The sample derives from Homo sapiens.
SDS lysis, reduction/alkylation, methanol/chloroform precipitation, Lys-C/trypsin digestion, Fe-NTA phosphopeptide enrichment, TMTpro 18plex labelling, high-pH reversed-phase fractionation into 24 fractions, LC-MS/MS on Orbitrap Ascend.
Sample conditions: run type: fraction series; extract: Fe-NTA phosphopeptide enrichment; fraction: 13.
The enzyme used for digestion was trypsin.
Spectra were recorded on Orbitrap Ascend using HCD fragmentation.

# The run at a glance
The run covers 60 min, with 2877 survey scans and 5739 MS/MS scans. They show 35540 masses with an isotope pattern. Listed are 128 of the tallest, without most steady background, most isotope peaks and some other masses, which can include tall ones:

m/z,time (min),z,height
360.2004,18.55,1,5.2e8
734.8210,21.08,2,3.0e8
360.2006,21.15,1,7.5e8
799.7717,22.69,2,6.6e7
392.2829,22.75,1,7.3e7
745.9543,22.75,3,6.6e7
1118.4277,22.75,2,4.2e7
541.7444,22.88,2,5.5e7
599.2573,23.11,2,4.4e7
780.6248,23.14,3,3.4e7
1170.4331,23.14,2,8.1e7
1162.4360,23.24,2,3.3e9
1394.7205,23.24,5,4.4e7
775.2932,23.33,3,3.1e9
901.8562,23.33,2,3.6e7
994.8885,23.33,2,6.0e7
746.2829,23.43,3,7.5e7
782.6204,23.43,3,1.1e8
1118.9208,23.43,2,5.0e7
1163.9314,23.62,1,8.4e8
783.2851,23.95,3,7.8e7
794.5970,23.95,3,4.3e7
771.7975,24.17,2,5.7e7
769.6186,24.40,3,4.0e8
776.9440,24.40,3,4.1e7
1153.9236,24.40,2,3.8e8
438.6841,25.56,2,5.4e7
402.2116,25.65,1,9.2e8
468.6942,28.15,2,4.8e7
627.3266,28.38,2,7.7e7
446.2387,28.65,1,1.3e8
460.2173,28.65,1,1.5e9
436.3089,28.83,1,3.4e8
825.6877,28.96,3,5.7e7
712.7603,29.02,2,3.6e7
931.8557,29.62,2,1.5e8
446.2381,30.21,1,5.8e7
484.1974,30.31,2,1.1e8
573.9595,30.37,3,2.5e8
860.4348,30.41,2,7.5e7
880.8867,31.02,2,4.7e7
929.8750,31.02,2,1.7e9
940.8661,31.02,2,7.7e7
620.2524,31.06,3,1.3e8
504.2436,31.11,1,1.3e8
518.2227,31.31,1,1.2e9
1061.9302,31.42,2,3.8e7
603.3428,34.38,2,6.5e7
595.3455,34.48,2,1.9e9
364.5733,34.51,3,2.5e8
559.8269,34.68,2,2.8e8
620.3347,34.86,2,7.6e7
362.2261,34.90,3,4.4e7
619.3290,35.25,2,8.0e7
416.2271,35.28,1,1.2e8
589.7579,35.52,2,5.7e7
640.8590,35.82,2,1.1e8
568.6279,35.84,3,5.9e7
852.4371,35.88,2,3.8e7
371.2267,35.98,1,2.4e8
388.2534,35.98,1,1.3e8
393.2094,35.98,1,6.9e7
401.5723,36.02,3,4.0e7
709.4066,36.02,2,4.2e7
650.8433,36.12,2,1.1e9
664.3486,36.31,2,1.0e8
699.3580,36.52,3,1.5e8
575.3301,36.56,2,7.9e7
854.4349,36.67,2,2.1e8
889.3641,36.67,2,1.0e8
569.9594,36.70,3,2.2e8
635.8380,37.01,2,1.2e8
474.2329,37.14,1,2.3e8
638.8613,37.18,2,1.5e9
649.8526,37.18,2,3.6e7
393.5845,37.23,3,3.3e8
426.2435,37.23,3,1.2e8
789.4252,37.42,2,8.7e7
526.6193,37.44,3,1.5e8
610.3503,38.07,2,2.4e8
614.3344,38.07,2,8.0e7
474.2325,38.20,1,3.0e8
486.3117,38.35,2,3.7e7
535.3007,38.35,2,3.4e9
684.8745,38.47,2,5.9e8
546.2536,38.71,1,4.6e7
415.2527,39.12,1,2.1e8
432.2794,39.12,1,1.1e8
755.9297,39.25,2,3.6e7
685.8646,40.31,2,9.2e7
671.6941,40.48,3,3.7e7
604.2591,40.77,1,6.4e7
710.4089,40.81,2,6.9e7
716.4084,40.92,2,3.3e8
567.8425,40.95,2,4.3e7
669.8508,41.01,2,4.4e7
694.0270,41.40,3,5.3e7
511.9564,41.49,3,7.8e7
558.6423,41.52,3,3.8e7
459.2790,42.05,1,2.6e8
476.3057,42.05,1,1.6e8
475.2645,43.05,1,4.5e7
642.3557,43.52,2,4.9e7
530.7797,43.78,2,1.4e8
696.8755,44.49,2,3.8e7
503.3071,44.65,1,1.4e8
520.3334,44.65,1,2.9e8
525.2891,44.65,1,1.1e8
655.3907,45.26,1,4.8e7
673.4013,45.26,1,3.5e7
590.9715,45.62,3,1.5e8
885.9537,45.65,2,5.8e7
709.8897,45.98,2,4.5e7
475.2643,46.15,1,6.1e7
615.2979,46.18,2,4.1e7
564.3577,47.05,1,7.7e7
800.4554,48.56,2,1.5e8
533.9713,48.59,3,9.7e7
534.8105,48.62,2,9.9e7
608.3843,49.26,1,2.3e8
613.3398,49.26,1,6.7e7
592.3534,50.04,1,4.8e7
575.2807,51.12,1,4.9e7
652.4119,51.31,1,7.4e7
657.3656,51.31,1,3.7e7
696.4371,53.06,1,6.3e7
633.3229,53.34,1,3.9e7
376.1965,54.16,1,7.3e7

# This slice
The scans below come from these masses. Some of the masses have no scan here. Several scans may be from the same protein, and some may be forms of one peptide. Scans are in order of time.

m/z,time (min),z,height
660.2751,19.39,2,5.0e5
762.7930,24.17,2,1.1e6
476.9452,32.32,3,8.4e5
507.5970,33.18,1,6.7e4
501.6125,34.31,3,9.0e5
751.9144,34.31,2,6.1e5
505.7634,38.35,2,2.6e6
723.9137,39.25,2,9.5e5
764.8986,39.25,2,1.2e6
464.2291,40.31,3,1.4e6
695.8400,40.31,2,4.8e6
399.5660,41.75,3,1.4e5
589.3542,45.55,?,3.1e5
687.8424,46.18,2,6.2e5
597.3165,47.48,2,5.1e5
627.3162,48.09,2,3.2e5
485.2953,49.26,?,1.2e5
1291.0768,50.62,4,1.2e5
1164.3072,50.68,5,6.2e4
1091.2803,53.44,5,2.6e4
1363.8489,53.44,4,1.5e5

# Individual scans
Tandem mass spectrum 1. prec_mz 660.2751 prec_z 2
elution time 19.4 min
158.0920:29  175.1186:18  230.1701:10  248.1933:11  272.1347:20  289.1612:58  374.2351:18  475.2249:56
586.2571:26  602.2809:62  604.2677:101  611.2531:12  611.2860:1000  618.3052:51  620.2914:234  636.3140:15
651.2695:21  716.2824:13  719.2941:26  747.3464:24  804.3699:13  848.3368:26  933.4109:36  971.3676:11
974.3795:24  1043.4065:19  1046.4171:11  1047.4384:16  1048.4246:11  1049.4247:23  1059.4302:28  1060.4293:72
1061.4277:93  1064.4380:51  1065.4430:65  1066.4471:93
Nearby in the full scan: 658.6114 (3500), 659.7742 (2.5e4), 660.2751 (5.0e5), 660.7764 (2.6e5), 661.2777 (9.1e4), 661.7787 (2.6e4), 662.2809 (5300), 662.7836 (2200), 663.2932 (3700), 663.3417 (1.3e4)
Labelled peaks:
| m/z | ion |
|---|---|
| 175.1186 | y1+ +R |
| 289.1612 | y3+ +GG |
| 475.2249 | y5+ +GE |
| 604.2677 | y6+ +E |
| 719.2941 | y7+ +D |
| 848.3368 | y8+ +E |
| 716.2824 | b3+ +(tmtpro)-S(ph)ED |
| 158.0920 | y1-NH3+ |
| 272.1347 | y3-NH3+ |
| 586.2571 | y6-H2O+ |
| 618.3052 | b3-H3PO4+ |
| 747.3464 | b4-H3PO4+ |
| 804.3699 | b5-H3PO4+ |
| 933.4109 | b6-H3PO4+ |
| 611.2860 | precursor-H3PO4++ |
| 651.2695 | precursor-H2O++ |
Plausible peptides:
#1 (tmtpro)-S(ph)EDEGEGGR (confidence 0.99)
Source protein: Histone deacetylase 2 (HDAC2, Q92769)

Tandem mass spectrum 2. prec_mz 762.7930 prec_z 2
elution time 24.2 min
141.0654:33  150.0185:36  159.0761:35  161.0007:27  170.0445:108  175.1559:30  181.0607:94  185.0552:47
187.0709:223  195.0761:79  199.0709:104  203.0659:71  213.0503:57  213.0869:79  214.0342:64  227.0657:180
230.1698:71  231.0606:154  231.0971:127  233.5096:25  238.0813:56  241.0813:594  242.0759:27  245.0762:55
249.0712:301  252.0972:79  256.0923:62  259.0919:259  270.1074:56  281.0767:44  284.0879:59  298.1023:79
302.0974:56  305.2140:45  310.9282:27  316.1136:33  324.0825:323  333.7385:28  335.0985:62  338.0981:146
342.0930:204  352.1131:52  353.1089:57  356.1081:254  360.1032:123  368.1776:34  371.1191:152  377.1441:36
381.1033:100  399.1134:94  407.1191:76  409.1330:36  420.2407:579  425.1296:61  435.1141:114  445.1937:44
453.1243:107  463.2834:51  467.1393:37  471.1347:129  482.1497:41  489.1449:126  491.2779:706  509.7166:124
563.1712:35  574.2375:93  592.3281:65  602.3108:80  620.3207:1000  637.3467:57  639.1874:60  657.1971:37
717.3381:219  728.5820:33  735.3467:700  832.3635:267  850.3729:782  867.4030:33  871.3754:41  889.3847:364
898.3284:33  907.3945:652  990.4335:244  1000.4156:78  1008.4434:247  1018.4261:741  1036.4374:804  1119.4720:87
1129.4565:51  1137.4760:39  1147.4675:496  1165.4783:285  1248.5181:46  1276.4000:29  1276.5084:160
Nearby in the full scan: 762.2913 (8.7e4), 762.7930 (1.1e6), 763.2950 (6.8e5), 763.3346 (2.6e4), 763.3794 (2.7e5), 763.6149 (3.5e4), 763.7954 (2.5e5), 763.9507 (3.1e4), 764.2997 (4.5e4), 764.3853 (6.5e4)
Labelled peaks:
| m/z | ion |
|---|---|
| 249.0712 | y2+ +DD |
| 420.2407 | b1+ +(tmtpro)-D |
| 491.2779 | b2+ +A |
| 620.3207 | b3+ +E |
| 735.3467 | b4+ +D |
| 850.3729 | b5+ +D |
| 907.3945 | b6+ +G |
| 1018.4261 | b7+ +E(-h2o) |
| 1147.4675 | b8+ +E |
| 1276.5084 | b9+ +E |
| 231.0606 | y2-H2O+ |
| 360.1032 | y3-H2O+ |
| 489.1449 | y4-H2O+ |
| 657.1971 | y6-H2O+ |
| 602.3108 | b3-H2O+ |
| 717.3381 | b4-H2O+ |
| 832.3635 | b5-H2O+ |
| 889.3847 | b6-H2O+ |
| 1000.4156 | b7-H2O+ |
| 1129.4565 | b8-H2O+ |
| 463.2834 | a2+ |
| 592.3281 | a3+ |
| 990.4335 | a7+ |
| 1119.4720 | a8+ |
| 1248.5181 | a9+ |
| 213.0869 | int E(-h2o)E-CO |
| 227.0657 | int ED-H2O |
| 231.0971 | int EE-CO |
| 241.0813 | int E(-h2o)E |
| 245.0762 | int ED |
| 259.0919 | int EE |
| 284.0879 | int DGE(-h2o) |
| 298.1023 | int GE(-h2o)E |
| 316.1136 | int AED |
| 399.1134 | int DDGE(-h2o) |
| 305.2140 | tag ion |
Plausible peptides:
#1 (tmtpro)-DAEDDGE(-h2o)EEDD (confidence 0.30)
#2 (tmtpro)-DAEDD(-h2o)GEEEDD (confidence 0.25)
#3 (tmtpro)-DAEDDGEE(-h2o)EDD (confidence 0.10)
The doubt is over which residue is modified.
Source protein: Acidic leucine-rich nuclear phosphoprotein 32 family member E (ANP32E, Q9BTT0), if the peptide is right

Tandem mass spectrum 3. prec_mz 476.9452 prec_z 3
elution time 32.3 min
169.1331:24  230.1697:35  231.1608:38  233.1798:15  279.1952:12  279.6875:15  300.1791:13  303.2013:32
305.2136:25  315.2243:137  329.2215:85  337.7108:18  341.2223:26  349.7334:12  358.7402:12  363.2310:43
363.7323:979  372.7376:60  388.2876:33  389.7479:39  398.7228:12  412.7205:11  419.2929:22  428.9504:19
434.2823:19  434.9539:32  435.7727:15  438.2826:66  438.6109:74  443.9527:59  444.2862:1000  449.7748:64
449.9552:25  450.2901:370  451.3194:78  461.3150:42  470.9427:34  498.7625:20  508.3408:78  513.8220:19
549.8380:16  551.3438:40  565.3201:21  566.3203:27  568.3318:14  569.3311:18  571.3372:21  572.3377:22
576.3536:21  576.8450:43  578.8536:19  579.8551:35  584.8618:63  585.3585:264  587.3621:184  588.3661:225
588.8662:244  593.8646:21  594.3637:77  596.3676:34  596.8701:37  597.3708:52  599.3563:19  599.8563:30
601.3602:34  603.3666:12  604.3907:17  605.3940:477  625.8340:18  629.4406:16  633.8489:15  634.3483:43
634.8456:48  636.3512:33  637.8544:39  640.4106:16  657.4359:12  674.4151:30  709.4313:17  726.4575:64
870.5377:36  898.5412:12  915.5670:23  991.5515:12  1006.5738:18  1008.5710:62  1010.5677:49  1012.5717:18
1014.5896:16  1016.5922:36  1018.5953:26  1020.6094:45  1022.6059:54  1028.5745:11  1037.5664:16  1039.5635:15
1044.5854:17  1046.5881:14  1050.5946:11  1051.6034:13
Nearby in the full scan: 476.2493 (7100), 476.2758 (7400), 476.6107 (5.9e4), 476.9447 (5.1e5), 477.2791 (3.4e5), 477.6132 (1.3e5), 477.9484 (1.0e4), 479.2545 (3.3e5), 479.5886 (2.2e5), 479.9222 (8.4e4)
Labelled peaks:
| m/z | ion |
|---|---|
| 451.3194 | y1+ +K(tmtpro) |
| 508.3408 | y2+ +G |
| 605.3940 | y3+ +P |
| 303.2013 | y3++ |
| 461.3150 | b1+ +(tmtpro)-R |
| 231.1608 | b1++ |
| 279.6875 | b2++ +P |
| 657.4359 | b3+ +V |
| 329.2215 | b3++ |
| 412.7205 | b4++ +S(ph) |
| 588.3661 | y3-NH3+ |
| 674.4151 | y4-H3PO4+ |
| 337.7108 | y4-H3PO4++ |
| 870.5377 | y6-H3PO4+ |
| 435.7727 | y6-H3PO4++ |
| 640.4106 | b3-NH3+ |
| 726.4575 | b4-H3PO4+ |
| 363.7323 | b4-H3PO4++ |
| 629.4406 | a3+ |
| 444.2862 | precursor-H3PO4+++ |
| 470.9427 | precursor-H2O+++ |
| 305.2136 | tag ion |
Plausible peptides:
#1 (tmtpro)-RPVS(ph)PGK(tmtpro) (confidence 0.99)
Source protein: Transcription factor HIVEP2 (HIVEP2, P31629)

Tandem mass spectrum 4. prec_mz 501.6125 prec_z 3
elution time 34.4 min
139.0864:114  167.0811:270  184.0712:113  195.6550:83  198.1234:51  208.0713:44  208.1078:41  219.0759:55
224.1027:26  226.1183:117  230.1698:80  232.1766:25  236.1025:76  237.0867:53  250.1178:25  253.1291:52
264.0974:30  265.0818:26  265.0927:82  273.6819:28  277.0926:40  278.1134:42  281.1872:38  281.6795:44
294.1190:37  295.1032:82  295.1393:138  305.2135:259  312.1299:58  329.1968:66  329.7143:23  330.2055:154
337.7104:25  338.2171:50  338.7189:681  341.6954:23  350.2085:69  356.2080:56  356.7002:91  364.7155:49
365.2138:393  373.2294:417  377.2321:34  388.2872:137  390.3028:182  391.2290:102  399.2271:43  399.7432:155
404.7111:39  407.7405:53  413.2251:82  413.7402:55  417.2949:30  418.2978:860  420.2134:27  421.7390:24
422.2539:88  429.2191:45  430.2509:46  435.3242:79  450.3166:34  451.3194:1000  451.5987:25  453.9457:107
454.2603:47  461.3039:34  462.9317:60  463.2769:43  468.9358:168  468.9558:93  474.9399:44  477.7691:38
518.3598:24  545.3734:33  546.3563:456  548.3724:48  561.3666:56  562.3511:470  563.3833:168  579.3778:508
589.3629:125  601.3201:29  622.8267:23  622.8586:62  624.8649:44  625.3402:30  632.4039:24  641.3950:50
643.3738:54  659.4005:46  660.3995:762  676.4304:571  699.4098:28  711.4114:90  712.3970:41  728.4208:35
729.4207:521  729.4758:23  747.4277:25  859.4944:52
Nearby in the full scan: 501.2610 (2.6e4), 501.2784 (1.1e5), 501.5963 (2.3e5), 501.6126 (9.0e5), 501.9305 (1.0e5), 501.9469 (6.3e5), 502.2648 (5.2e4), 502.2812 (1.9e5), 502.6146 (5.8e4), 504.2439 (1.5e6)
Labelled peaks:
| m/z | ion |
|---|---|
| 451.3194 | y1+ +K(tmtpro) |
| 579.3778 | y2+ +Q |
| 676.4304 | y3+ +P |
| 338.7189 | y3++ |
| 418.2978 | b1+ +(tmtpro)-I |
| 546.3563 | b2+ +Q |
| 660.3995 | b3+ +N |
| 561.3666 | y2-H2O+ |
| 562.3511 | y2-NH3+ |
| 281.6795 | y2-NH3++ |
| 659.4005 | y3-NH3+ |
| 330.2055 | y3-NH3++ |
| 373.2294 | y4-H3PO4++ |
| 859.4944 | y5-H3PO4+ |
| 430.2509 | y5-H3PO4++ |
| 643.3738 | b3-NH3+ |
| 729.4207 | b4-H3PO4+ |
| 390.3028 | a1+ |
| 518.3598 | a2+ |
| 632.4039 | a3+ |
| 468.9558 | precursor-H3PO4+++ |
| 198.1234 | int PQ-CO |
| 226.1183 | int PQ |
| 305.2135 | tag ion |
Plausible peptides:
#1 (tmtpro)-IQNS(ph)PQK(tmtpro) (confidence 0.99)
Source protein: Transcription elongation factor A N-terminal and central domain-containing protein 2 (TCEANC2, Q96MN5)

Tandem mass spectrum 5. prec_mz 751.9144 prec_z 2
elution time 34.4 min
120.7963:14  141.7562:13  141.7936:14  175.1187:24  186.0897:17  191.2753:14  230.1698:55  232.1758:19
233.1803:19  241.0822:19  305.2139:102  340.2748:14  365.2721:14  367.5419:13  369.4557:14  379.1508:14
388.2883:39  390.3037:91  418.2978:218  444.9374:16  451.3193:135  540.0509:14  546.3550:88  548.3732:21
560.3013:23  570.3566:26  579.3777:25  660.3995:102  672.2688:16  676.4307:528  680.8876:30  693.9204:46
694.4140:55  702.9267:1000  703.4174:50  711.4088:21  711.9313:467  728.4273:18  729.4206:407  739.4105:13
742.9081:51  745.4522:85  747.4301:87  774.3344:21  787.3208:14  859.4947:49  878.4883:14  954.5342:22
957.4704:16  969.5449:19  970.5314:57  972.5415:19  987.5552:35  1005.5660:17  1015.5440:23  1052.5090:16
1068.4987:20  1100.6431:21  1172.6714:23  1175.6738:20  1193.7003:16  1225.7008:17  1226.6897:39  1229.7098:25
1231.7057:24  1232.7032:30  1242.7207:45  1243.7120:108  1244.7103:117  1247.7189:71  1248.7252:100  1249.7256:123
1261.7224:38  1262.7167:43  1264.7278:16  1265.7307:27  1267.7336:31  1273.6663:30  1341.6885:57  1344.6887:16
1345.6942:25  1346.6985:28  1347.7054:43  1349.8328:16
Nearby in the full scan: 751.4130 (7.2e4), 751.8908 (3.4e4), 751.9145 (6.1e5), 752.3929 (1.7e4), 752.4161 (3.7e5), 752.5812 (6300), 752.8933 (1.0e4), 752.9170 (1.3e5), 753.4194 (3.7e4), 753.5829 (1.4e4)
The same neutral mass as scan 4, at another charge and at about the same time. Shared peaks include scan 4's b1+, b2+, b3+, y1+, y2+ and y3+.
Labelled peaks:
| m/z | ion |
|---|---|
| 451.3193 | y1+ +K(tmtpro) |
| 579.3777 | y2+ +Q |
| 676.4307 | y3+ +P |
| 957.4704 | y5+ +NS(ph) |
| 418.2978 | b1+ +(tmtpro)-I |
| 546.3550 | b2+ +Q |
| 660.3995 | b3+ +N |
| 1052.5090 | b6+ +S(ph)PQ |
| 745.4522 | y4-H3PO4+ |
| 859.4947 | y5-H3PO4+ |
| 987.5552 | y6-H3PO4+ |
| 1068.4987 | y6-NH3+ |
| 729.4206 | b4-H3PO4+ |
| 954.5342 | b6-H3PO4+ |
| 390.3037 | a1+ |
| 702.9267 | precursor-H3PO4++ |
| 742.9081 | precursor-H2O++ |
| 305.2139 | tag ion |
Plausible peptides:
#1 (tmtpro)-IQNS(ph)PQK(tmtpro) (confidence 0.99)
Source protein: Transcription elongation factor A N-terminal and central domain-containing protein 2 (TCEANC2, Q96MN5)

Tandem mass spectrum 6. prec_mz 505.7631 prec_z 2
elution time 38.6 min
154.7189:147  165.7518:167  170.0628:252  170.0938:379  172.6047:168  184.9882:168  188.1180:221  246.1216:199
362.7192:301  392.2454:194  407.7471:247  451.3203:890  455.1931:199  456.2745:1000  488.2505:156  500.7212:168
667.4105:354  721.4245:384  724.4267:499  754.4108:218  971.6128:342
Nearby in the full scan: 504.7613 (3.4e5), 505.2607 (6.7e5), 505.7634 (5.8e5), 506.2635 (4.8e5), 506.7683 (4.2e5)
Labelled peaks: no ion series assigned
Plausible peptides: no peptide assigned

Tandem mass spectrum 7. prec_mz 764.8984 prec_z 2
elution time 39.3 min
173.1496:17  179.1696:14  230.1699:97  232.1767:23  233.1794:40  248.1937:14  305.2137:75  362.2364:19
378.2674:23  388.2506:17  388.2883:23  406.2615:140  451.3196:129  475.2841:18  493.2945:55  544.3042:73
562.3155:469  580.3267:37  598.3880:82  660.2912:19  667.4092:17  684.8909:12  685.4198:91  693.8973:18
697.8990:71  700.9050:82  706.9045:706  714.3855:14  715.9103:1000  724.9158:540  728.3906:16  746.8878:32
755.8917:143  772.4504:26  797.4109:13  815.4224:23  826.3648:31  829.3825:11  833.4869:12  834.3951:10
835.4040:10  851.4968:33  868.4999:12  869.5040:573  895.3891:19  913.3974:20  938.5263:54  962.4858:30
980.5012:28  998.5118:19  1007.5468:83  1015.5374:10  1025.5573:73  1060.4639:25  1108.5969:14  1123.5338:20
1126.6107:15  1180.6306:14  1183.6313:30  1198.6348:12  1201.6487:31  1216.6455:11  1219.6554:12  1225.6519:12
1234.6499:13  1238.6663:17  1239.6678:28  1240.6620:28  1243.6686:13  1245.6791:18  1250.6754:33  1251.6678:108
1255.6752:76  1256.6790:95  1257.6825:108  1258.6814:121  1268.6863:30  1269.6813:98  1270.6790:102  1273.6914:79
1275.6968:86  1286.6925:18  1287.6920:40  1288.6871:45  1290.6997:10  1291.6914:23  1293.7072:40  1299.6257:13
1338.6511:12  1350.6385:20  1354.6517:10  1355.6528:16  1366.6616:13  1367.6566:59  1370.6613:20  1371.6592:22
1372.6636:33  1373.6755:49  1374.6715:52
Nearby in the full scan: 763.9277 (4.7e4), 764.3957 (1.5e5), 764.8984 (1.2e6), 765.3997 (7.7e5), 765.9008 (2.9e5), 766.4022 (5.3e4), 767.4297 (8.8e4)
Labelled peaks:
| m/z | ion |
|---|---|
| 451.3196 | y1+ +K(tmtpro) |
| 598.3880 | y2+ +F |
| 685.4198 | y3+ +S |
| 772.4504 | y4+ +S |
| 869.5040 | y5+ +P |
| 1123.5338 | y7+ +SS(ph) |
| 406.2615 | b1+ +(tmtpro)-T |
| 493.2945 | b2+ +S |
| 660.2912 | b3+ +S(ph) |
| 667.4092 | y3-H2O+ |
| 851.4968 | y5-H2O+ |
| 938.5263 | y6-H3PO4+ |
| 1025.5573 | y7-H3PO4+ |
| 475.2841 | b2-H2O+ |
| 562.3155 | b3-H3PO4+ |
| 826.3648 | b5-H2O+ |
| 913.3974 | b6-H2O+ |
| 980.5012 | b7-H3PO4+ |
| 1060.4639 | b7-H2O+ |
| 378.2674 | a1+ |
| 715.9103 | precursor-H3PO4++ |
| 755.8917 | precursor-H2O++ |
| 305.2137 | tag ion |
Plausible peptides:
#1 (tmtpro)-TSS(ph)PSSFK(tmtpro) (confidence 0.99)
Source protein: Centrosome-associated protein ALMS1 (ALMS1, Q8TCU4)

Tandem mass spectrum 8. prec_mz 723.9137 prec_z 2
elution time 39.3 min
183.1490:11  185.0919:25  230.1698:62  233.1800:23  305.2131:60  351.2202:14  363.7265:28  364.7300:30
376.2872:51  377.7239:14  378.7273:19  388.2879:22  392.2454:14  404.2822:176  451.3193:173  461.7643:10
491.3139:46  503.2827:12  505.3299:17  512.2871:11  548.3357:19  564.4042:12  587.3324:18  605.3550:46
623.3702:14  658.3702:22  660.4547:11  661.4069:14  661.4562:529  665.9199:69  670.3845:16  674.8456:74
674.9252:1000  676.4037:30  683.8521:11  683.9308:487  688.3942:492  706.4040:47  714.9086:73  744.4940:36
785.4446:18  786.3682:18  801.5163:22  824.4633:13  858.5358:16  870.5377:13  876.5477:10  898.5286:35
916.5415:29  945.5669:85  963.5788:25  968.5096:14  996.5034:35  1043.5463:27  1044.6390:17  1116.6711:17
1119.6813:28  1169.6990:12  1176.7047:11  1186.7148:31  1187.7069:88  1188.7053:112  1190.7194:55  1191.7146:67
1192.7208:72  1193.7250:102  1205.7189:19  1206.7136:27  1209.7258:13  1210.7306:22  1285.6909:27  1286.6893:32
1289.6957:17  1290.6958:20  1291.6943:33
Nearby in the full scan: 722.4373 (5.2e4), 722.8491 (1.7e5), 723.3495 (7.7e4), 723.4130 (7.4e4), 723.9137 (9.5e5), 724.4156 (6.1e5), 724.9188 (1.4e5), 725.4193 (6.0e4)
Labelled peaks:
| m/z | ion |
|---|---|
| 451.3193 | y1+ +K(tmtpro) |
| 564.4042 | y2+ +I |
| 661.4562 | y3+ +P |
| 1043.5463 | y7+ |
| 404.2822 | b1+ +(tmtpro)-V |
| 491.3139 | b2+ +S |
| 548.3357 | b3+ +G |
| 605.3550 | b4+ +G |
| 786.3682 | b5+ +T(ph) |
| 996.5034 | b7+ +PI |
| 744.4940 | y4-H3PO4+ |
| 824.4633 | y4-H2O+ |
| 801.5163 | y5-H3PO4+ |
| 858.5358 | y6-H3PO4+ |
| 945.5669 | y7-H3PO4+ |
| 688.3942 | b5-H3PO4+ |
| 785.4446 | b6-H3PO4+ |
| 898.5286 | b7-H3PO4+ |
| 376.2872 | a1+ |
| 968.5096 | a7+ |
| 674.9252 | precursor-H3PO4++ |
| 714.9086 | precursor-H2O++ |
| 305.2131 | tag ion |
Plausible peptides:
#1 (tmtpro)-VSGGT(ph)PIK(tmtpro) (confidence 0.99)
Source protein: Gamma-adducin (ADD3, Q9UEY8)

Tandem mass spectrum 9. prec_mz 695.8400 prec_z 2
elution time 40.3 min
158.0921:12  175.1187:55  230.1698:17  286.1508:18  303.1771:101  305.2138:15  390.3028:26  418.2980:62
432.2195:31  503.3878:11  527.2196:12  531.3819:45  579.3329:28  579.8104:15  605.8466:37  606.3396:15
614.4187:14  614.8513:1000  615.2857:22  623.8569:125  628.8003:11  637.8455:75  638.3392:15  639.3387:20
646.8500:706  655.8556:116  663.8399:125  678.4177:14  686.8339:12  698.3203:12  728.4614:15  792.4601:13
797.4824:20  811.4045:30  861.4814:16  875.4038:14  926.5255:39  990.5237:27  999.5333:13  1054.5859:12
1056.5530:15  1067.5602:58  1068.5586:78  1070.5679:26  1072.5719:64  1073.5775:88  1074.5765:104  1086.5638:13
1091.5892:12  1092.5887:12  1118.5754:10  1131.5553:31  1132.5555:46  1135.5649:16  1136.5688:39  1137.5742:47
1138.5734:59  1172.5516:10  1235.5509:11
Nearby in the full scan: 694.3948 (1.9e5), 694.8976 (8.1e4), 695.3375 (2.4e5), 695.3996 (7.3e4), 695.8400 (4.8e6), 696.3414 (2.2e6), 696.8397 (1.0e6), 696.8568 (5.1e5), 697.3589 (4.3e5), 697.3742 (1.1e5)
Labelled peaks:
| m/z | ion |
|---|---|
| 175.1187 | y1+ +R |
| 303.1771 | y2+ +Q |
| 432.2195 | y3+ +E |
| 418.2980 | b1+ +(tmtpro)-L |
| 531.3819 | b2+ +L |
| 678.4177 | b3+ +M(ox) |
| 792.4601 | b4+ +N |
| 158.0921 | y1-NH3+ |
| 286.1508 | y2-NH3+ |
| 615.2857 | y5-H3PO4+ |
| 875.4038 | y7-H3PO4+ |
| 614.4187 | b3-CH4SO+ |
| 728.4614 | b4-CH4SO+ |
| 861.4814 | b5-H3PO4+ |
| 990.5237 | b6-H3PO4+ |
| 1118.5754 | b7-H3PO4+ |
| 390.3028 | a1+ |
| 503.3878 | a2+ |
| 646.8500 | precursor-H3PO4++ |
| 663.8399 | precursor-CH4SO++ |
| 686.8339 | precursor-H2O++ |
| 305.2138 | tag ion |
Plausible peptides:
#1 (tmtpro)-LLM(ox)NS(ph)EQR (confidence 0.99)
Source protein: Guided entry of tail-anchored proteins factor CAMLG (CAMLG, P49069)

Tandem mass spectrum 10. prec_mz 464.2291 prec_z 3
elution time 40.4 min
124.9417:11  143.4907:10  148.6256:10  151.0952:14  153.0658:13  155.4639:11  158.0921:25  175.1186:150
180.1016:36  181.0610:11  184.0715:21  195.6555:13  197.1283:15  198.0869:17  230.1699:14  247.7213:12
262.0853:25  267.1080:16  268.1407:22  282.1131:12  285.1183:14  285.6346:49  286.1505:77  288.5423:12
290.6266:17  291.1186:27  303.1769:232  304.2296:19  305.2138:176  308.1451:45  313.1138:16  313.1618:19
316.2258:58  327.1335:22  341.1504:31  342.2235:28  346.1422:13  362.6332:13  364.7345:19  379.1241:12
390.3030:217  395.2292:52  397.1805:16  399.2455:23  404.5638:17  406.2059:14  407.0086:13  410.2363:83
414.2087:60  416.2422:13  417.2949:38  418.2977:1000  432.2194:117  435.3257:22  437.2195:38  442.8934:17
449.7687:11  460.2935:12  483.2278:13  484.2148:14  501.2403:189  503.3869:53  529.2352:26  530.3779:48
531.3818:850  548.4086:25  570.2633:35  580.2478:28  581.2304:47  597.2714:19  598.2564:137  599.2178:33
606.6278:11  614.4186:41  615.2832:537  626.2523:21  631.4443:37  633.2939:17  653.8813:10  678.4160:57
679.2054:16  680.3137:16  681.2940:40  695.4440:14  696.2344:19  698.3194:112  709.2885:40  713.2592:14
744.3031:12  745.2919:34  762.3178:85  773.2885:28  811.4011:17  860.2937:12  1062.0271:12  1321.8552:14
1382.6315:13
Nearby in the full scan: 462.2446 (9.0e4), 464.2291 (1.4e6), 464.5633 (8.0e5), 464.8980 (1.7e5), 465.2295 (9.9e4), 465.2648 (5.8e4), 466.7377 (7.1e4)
Same neutral mass as scan 9, at another charge and at about the same time. Shared peaks include scan 9's b1+, b2+, b3+, y1+, y2+ and y3+.
Labelled peaks:
| m/z | ion |
|---|---|
| 175.1186 | y1+ +R |
| 303.1769 | y2+ +Q |
| 432.2194 | y3+ +E |
| 599.2178 | y4+ +S(ph) |
| 713.2592 | y5+ +N |
| 860.2937 | y6+ +M(ox) |
| 418.2977 | b1+ +(tmtpro)-L |
| 531.3818 | b2+ +L |
| 678.4160 | b3+ +M(ox) |
| 158.0921 | y1-NH3+ |
| 286.1505 | y2-NH3+ |
| 414.2087 | y3-H2O+ |
| 501.2403 | y4-H3PO4+ |
| 615.2832 | y5-H3PO4+ |
| 696.2344 | y5-NH3+ |
| 308.1451 | y5-H3PO4++ |
| 762.3178 | y6-H3PO4+ |
| 614.4186 | b3-CH4SO+ |
| 390.3030 | a1+ |
| 503.3869 | a2+ |
| 442.8934 | precursor-CH4SO+++ |
| 262.0853 | int M(ox)N |
| 305.2138 | tag ion |
Plausible peptides:
#1 (tmtpro)-LLM(ox)NS(ph)EQR (confidence 0.99)
Source protein: Guided entry of tail-anchored proteins factor CAMLG (CAMLG, P49069)

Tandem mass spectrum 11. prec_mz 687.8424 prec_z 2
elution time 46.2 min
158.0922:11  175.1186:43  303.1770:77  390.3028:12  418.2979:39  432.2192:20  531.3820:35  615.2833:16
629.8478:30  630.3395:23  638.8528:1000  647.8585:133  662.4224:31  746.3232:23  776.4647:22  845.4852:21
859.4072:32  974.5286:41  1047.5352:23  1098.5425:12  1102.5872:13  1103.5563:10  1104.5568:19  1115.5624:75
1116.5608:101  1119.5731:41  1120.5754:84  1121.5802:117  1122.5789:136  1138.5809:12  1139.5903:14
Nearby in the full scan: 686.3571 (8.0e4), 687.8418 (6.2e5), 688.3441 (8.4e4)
Relative to scan 9, the neutral mass is about 16.00 Da lighter. The peaks in common include scan 9's b1+, b2+, y1+, y2+ and y3+. Moved by the same mass: that scan's b3+ to 662.4224, b4+ to 776.4647.
Labelled peaks:
| m/z | ion |
|---|---|
| 175.1186 | y1+ +R |
| 303.1770 | y2+ +Q |
| 432.2192 | y3+ +E |
| 418.2979 | b1+ +(tmtpro)-L |
| 531.3820 | b2+ +L |
| 662.4224 | b3+ +M |
| 776.4647 | b4+ +N |
| 158.0922 | y1-NH3+ |
| 615.2833 | y5-H3PO4+ |
| 746.3232 | y6-H3PO4+ |
| 859.4072 | y7-H3PO4+ |
| 845.4852 | b5-H3PO4+ |
| 974.5286 | b6-H3PO4+ |
| 1102.5872 | b7-H3PO4+ |
| 390.3028 | a1+ |
| 638.8528 | precursor-H3PO4++ |
Plausible peptides:
#1 (tmtpro)-LLMNS(ph)EQR (confidence 0.99)
Source protein: Guided entry of tail-anchored proteins factor CAMLG (CAMLG, P49069)

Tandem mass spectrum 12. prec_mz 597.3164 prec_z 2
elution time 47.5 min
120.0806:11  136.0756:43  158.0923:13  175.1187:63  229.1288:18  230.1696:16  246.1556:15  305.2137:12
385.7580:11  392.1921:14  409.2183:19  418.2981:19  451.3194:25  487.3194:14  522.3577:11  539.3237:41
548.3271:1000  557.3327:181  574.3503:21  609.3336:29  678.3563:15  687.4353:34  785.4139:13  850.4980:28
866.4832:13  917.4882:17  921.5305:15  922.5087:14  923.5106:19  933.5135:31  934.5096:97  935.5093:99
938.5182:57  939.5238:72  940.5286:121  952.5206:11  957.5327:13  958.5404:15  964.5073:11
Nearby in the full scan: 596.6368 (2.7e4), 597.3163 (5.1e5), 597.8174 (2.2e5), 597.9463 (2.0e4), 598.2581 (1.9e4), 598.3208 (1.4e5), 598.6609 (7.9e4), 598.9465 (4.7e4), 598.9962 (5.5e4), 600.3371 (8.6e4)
Labelled peaks:
| m/z | ion |
|---|---|
| 175.1187 | y1+ +R |
| 246.1556 | y2+ +A |
| 409.2183 | y3+ +Y |
| 609.3336 | y5+ +SI |
| 418.2981 | b1+ +(tmtpro)-I |
| 785.4139 | b4+ +S(ph)SI |
| 158.0923 | y1-NH3+ |
| 229.1288 | y2-NH3+ |
| 392.1921 | y3-NH3+ |
| 678.3563 | y6-H3PO4+ |
| 487.3194 | b2-H3PO4+ |
| 574.3503 | b3-H3PO4+ |
| 687.4353 | b4-H3PO4+ |
| 850.4980 | b5-H3PO4+ |
| 921.5305 | b6-H3PO4+ |
| 548.3271 | precursor-H3PO4++ |
| 136.0756 | imm Y |
| 305.2137 | tag ion |
Plausible peptides:
#1 (tmtpro)-IS(ph)SIYAR (confidence 0.95)
Source protein: Structural maintenance of chromosomes protein 1A (SMC1A, Q14683)

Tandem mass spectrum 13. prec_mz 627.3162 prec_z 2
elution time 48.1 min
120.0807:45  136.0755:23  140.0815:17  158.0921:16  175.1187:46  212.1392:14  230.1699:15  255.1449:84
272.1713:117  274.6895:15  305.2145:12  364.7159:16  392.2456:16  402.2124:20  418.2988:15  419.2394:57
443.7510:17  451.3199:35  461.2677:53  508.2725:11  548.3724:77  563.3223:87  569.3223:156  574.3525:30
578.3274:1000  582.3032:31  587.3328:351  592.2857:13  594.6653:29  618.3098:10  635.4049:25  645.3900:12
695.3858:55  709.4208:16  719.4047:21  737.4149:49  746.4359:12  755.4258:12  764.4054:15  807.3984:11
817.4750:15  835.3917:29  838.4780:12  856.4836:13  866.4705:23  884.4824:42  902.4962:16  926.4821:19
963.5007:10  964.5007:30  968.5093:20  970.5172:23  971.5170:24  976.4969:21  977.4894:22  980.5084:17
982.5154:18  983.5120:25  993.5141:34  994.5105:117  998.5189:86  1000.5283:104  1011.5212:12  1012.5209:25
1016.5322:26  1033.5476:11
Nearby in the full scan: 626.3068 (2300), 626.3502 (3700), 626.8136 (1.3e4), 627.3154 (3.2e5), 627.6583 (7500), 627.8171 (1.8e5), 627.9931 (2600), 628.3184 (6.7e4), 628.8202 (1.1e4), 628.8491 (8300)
Labelled peaks:
| m/z | ion |
|---|---|
| 175.1187 | y1+ +R |
| 272.1713 | y2+ +P |
| 419.2394 | y3+ +F |
| 582.3032 | y4+ +Y |
| 695.3858 | y5+ +L |
| 392.2456 | b1+ +(tmtpro)-S |
| 835.3917 | b4+ +S(ph)LY |
| 158.0921 | y1-NH3+ |
| 255.1449 | y2-NH3+ |
| 402.2124 | y3-NH3+ |
| 764.4054 | y6-H3PO4+ |
| 461.2677 | b2-H3PO4+ |
| 574.3525 | b3-H3PO4+ |
| 737.4149 | b4-H3PO4+ |
| 884.4824 | b5-H3PO4+ |
| 807.3984 | a4+ |
| 578.3274 | precursor-H3PO4++ |
| 618.3098 | precursor-H2O++ |
| 120.0807 | imm F |
| 136.0755 | imm Y |
| 305.2145 | tag ion |
Plausible peptides:
#1 (tmtpro)-SS(ph)LYFPR (confidence 0.98)
Source protein: F-BAR and double SH3 domains protein 2 (FCHSD2, O94868)

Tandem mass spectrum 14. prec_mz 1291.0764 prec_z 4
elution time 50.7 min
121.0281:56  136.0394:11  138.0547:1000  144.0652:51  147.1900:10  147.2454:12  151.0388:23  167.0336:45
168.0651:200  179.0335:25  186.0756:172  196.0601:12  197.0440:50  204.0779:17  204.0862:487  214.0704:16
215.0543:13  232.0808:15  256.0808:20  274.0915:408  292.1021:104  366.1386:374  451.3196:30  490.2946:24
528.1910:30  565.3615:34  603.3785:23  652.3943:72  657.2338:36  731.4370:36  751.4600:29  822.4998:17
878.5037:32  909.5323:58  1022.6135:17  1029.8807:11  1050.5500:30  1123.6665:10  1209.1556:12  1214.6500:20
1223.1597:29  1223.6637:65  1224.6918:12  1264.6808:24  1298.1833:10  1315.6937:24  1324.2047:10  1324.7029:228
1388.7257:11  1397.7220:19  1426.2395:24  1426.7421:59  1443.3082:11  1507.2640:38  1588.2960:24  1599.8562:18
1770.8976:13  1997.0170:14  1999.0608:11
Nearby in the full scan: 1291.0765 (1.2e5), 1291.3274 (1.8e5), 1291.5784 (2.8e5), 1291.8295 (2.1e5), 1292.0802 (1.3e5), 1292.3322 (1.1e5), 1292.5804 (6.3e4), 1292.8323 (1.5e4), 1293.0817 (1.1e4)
Labelled peaks:
| m/z | ion |
|---|---|
| 451.3196 | y1+ +K(tmtpro) |
| 565.3615 | y2+ +N |
| 652.3943 | y3+ +S |
| 751.4600 | y4+ +V |
| 822.4998 | y5+ +A |
| 909.5323 | y6+ +S |
| 1022.6135 | y7+ +I |
| 1123.6665 | y8+ +T |
| 490.2946 | b2+ +(tmtpro)-AN |
| 603.3785 | b3+ +I |
| 731.4370 | b4+ +Q |
| 878.5037 | b5+ +F |
| 1050.5500 | b7+ +GD |
| 138.0547 | HexNAc fragment |
| 144.0652 | HexNAc fragment |
| 168.0651 | HexNAc-2H2O |
| 186.0756 | HexNAc-H2O |
| 204.0862 | HexNAc |
| 274.0915 | NeuAc-H2O |
| 292.1021 | NeuAc |
| 366.1386 | HexHexNAc |
| 528.1910 | Hex2HexNAc |
| 657.2338 | HexHexNAcNeuAc |
| 1223.1597 | Y0++ |
| 1324.7029 | Y1++ |
| 1397.7220 | Y1+Fuc++ |
| 1426.2395 | Y2++ |
| 1507.2640 | Y3++ |
| 1588.2960 | Y4++ |
| 1223.6637 | Y0++ 13C |
| 1426.7421 | Y2++ 13C |
Plausible peptides:
#1 (tmtpro)-ANIQFGDN(HexNAc5Hex6Fuc1NeuAc2)GTTISAVSNK(tmtpro) (confidence 0.90)
Source protein: Lysosome membrane protein 2 (SCARB2, Q14108)

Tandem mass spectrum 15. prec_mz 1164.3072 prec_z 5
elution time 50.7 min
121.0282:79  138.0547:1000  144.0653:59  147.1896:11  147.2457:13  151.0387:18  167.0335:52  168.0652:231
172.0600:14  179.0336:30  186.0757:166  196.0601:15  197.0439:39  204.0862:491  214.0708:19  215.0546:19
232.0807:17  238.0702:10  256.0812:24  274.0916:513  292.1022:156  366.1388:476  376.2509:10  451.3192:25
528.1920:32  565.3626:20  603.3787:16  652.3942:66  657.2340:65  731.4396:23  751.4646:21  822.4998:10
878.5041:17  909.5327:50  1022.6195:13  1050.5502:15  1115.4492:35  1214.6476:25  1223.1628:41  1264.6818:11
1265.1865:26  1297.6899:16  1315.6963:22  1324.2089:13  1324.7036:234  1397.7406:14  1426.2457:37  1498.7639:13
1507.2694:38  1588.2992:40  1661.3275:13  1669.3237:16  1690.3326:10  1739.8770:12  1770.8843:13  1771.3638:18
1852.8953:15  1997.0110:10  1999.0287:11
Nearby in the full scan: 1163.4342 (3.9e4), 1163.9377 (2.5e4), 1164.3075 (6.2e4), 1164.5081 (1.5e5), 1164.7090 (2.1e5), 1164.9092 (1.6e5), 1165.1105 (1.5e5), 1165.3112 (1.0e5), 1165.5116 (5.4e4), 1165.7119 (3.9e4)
Labelled peaks:
| m/z | ion |
|---|---|
| 451.3192 | y1+ +K(tmtpro) |
| 565.3626 | y2+ +N |
| 652.3942 | y3+ +S |
| 751.4646 | y4+ +V |
| 822.4998 | y5+ +A |
| 909.5327 | y6+ +S |
| 1022.6195 | y7+ +I |
| 376.2509 | b1+ +(tmtpro)-A |
| 603.3787 | b3+ +NI |
| 731.4396 | b4+ +Q |
| 878.5041 | b5+ +F |
| 1050.5502 | b7+ +GD |
| 138.0547 | HexNAc fragment |
| 144.0653 | HexNAc fragment |
| 168.0652 | HexNAc-2H2O |
| 186.0757 | HexNAc-H2O |
| 204.0862 | HexNAc |
| 274.0916 | NeuAc-H2O |
| 292.1022 | NeuAc |
| 366.1388 | HexHexNAc |
| 528.1920 | Hex2HexNAc |
| 657.2340 | HexHexNAcNeuAc |
| 1223.1628 | Y0++ |
| 1324.7036 | Y1++ |
| 1397.7406 | Y1+Fuc++ |
| 1426.2457 | Y2++ |
| 1507.2694 | Y3++ |
| 1588.2992 | Y4++ |
| 1669.3237 | Y5++ |
Plausible peptides:
#1 (tmtpro)-ANIQFGDN(HexNAc6Hex7Fuc1NeuAc3)GTTISAVSNK(tmtpro) (confidence 0.90)
Source protein: Lysosome membrane protein 2 (SCARB2, Q14108)

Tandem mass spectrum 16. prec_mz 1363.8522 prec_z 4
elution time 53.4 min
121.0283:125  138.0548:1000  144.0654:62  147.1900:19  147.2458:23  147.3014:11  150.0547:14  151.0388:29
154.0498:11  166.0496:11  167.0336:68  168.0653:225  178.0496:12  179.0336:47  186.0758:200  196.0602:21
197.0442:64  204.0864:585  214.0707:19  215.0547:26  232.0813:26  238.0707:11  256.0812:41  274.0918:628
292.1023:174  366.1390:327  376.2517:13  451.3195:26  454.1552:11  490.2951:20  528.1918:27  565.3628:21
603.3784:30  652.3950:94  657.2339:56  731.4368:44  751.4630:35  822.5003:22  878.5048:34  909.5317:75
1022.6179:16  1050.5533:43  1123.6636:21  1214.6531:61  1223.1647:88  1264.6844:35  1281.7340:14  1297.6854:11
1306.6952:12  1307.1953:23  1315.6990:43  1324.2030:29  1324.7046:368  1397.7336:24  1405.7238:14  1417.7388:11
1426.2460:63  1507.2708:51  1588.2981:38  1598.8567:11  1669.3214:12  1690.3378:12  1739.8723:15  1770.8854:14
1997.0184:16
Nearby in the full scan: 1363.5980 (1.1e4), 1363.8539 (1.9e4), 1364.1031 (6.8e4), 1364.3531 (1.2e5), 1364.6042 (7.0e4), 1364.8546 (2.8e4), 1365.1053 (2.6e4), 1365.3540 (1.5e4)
Labelled peaks:
| m/z | ion |
|---|---|
| 451.3195 | y1+ +K(tmtpro) |
| 565.3628 | y2+ +N |
| 652.3950 | y3+ +S |
| 751.4630 | y4+ +V |
| 822.5003 | y5+ +A |
| 909.5317 | y6+ +S |
| 1022.6179 | y7+ +I |
| 1123.6636 | y8+ +T |
| 1281.7340 | y10+ +GT |
| 376.2517 | b1+ +(tmtpro)-A |
| 490.2951 | b2+ +N |
| 603.3784 | b3+ +I |
| 731.4368 | b4+ +Q |
| 878.5048 | b5+ +F |
| 1050.5533 | b7+ +GD |
| 138.0548 | HexNAc fragment |
| 144.0654 | HexNAc fragment |
| 168.0653 | HexNAc-2H2O |
| 186.0758 | HexNAc-H2O |
| 204.0864 | HexNAc |
| 274.0918 | NeuAc-H2O |
| 292.1023 | NeuAc |
| 366.1390 | HexHexNAc |
| 528.1918 | Hex2HexNAc |
| 657.2339 | HexHexNAcNeuAc |
| 1223.1647 | Y0++ |
| 1324.7046 | Y1++ |
| 1397.7336 | Y1+Fuc++ |
| 1426.2460 | Y2++ |
| 1507.2708 | Y3++ |
| 1588.2981 | Y4++ |
| 1669.3214 | Y5++ |
Plausible peptides:
#1 (tmtpro)-ANIQFGDN(HexNAc5Hex6Fuc1NeuAc3)GTTISAVSNK(tmtpro) (confidence 0.90)
Source protein: Lysosome membrane protein 2 (SCARB2, Q14108)

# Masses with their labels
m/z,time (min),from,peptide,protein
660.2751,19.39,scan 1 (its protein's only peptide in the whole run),(tmtpro)-S(ph)EDEGEGGR,HDAC2 (rests on one peptide)
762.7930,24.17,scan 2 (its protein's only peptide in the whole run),(tmtpro)-DAEDDGE(-h2o)EEDD (only a guess),"ANP32E, if the peptide is right (rests on one peptide)"
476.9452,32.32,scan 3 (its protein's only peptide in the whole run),(tmtpro)-RPVS(ph)PGK(tmtpro),HIVEP2 (rests on one peptide)
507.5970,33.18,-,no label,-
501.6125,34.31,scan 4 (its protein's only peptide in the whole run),(tmtpro)-IQNS(ph)PQK(tmtpro),TCEANC2 (rests on one peptide)
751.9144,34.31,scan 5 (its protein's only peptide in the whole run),(tmtpro)-IQNS(ph)PQK(tmtpro),TCEANC2 (rests on one peptide)
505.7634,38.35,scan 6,no label,-
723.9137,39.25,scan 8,(tmtpro)-VSGGT(ph)PIK(tmtpro),ADD3
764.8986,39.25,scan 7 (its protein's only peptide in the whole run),(tmtpro)-TSS(ph)PSSFK(tmtpro),ALMS1 (rests on one peptide)
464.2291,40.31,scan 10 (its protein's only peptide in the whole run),(tmtpro)-LLM(ox)NS(ph)EQR,CAMLG (rests on one peptide)
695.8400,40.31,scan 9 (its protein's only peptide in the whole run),(tmtpro)-LLM(ox)NS(ph)EQR,CAMLG (rests on one peptide)
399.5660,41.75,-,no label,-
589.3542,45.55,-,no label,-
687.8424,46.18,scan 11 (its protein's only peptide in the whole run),(tmtpro)-LLMNS(ph)EQR,CAMLG (rests on one peptide)
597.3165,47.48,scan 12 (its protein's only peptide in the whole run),(tmtpro)-IS(ph)SIYAR,SMC1A (rests on one peptide)
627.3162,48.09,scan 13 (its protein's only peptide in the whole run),(tmtpro)-SS(ph)LYFPR,FCHSD2 (rests on one peptide)
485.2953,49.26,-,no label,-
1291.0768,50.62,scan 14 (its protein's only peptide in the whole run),(tmtpro)-ANIQFGDN(HexNAc5Hex6Fuc1NeuAc2)GTTISAVSNK(tmtpro),SCARB2 (rests on one peptide)
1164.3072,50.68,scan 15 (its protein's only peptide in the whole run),(tmtpro)-ANIQFGDN(HexNAc6Hex7Fuc1NeuAc3)GTTISAVSNK(tmtpro),SCARB2 (rests on one peptide)
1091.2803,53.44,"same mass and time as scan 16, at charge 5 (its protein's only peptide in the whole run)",(tmtpro)-ANIQFGDN(HexNAc5Hex6Fuc1NeuAc3)GTTISAVSNK(tmtpro),SCARB2 (rests on one peptide)
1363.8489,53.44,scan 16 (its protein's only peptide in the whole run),(tmtpro)-ANIQFGDN(HexNAc5Hex6Fuc1NeuAc3)GTTISAVSNK(tmtpro),SCARB2 (rests on one peptide)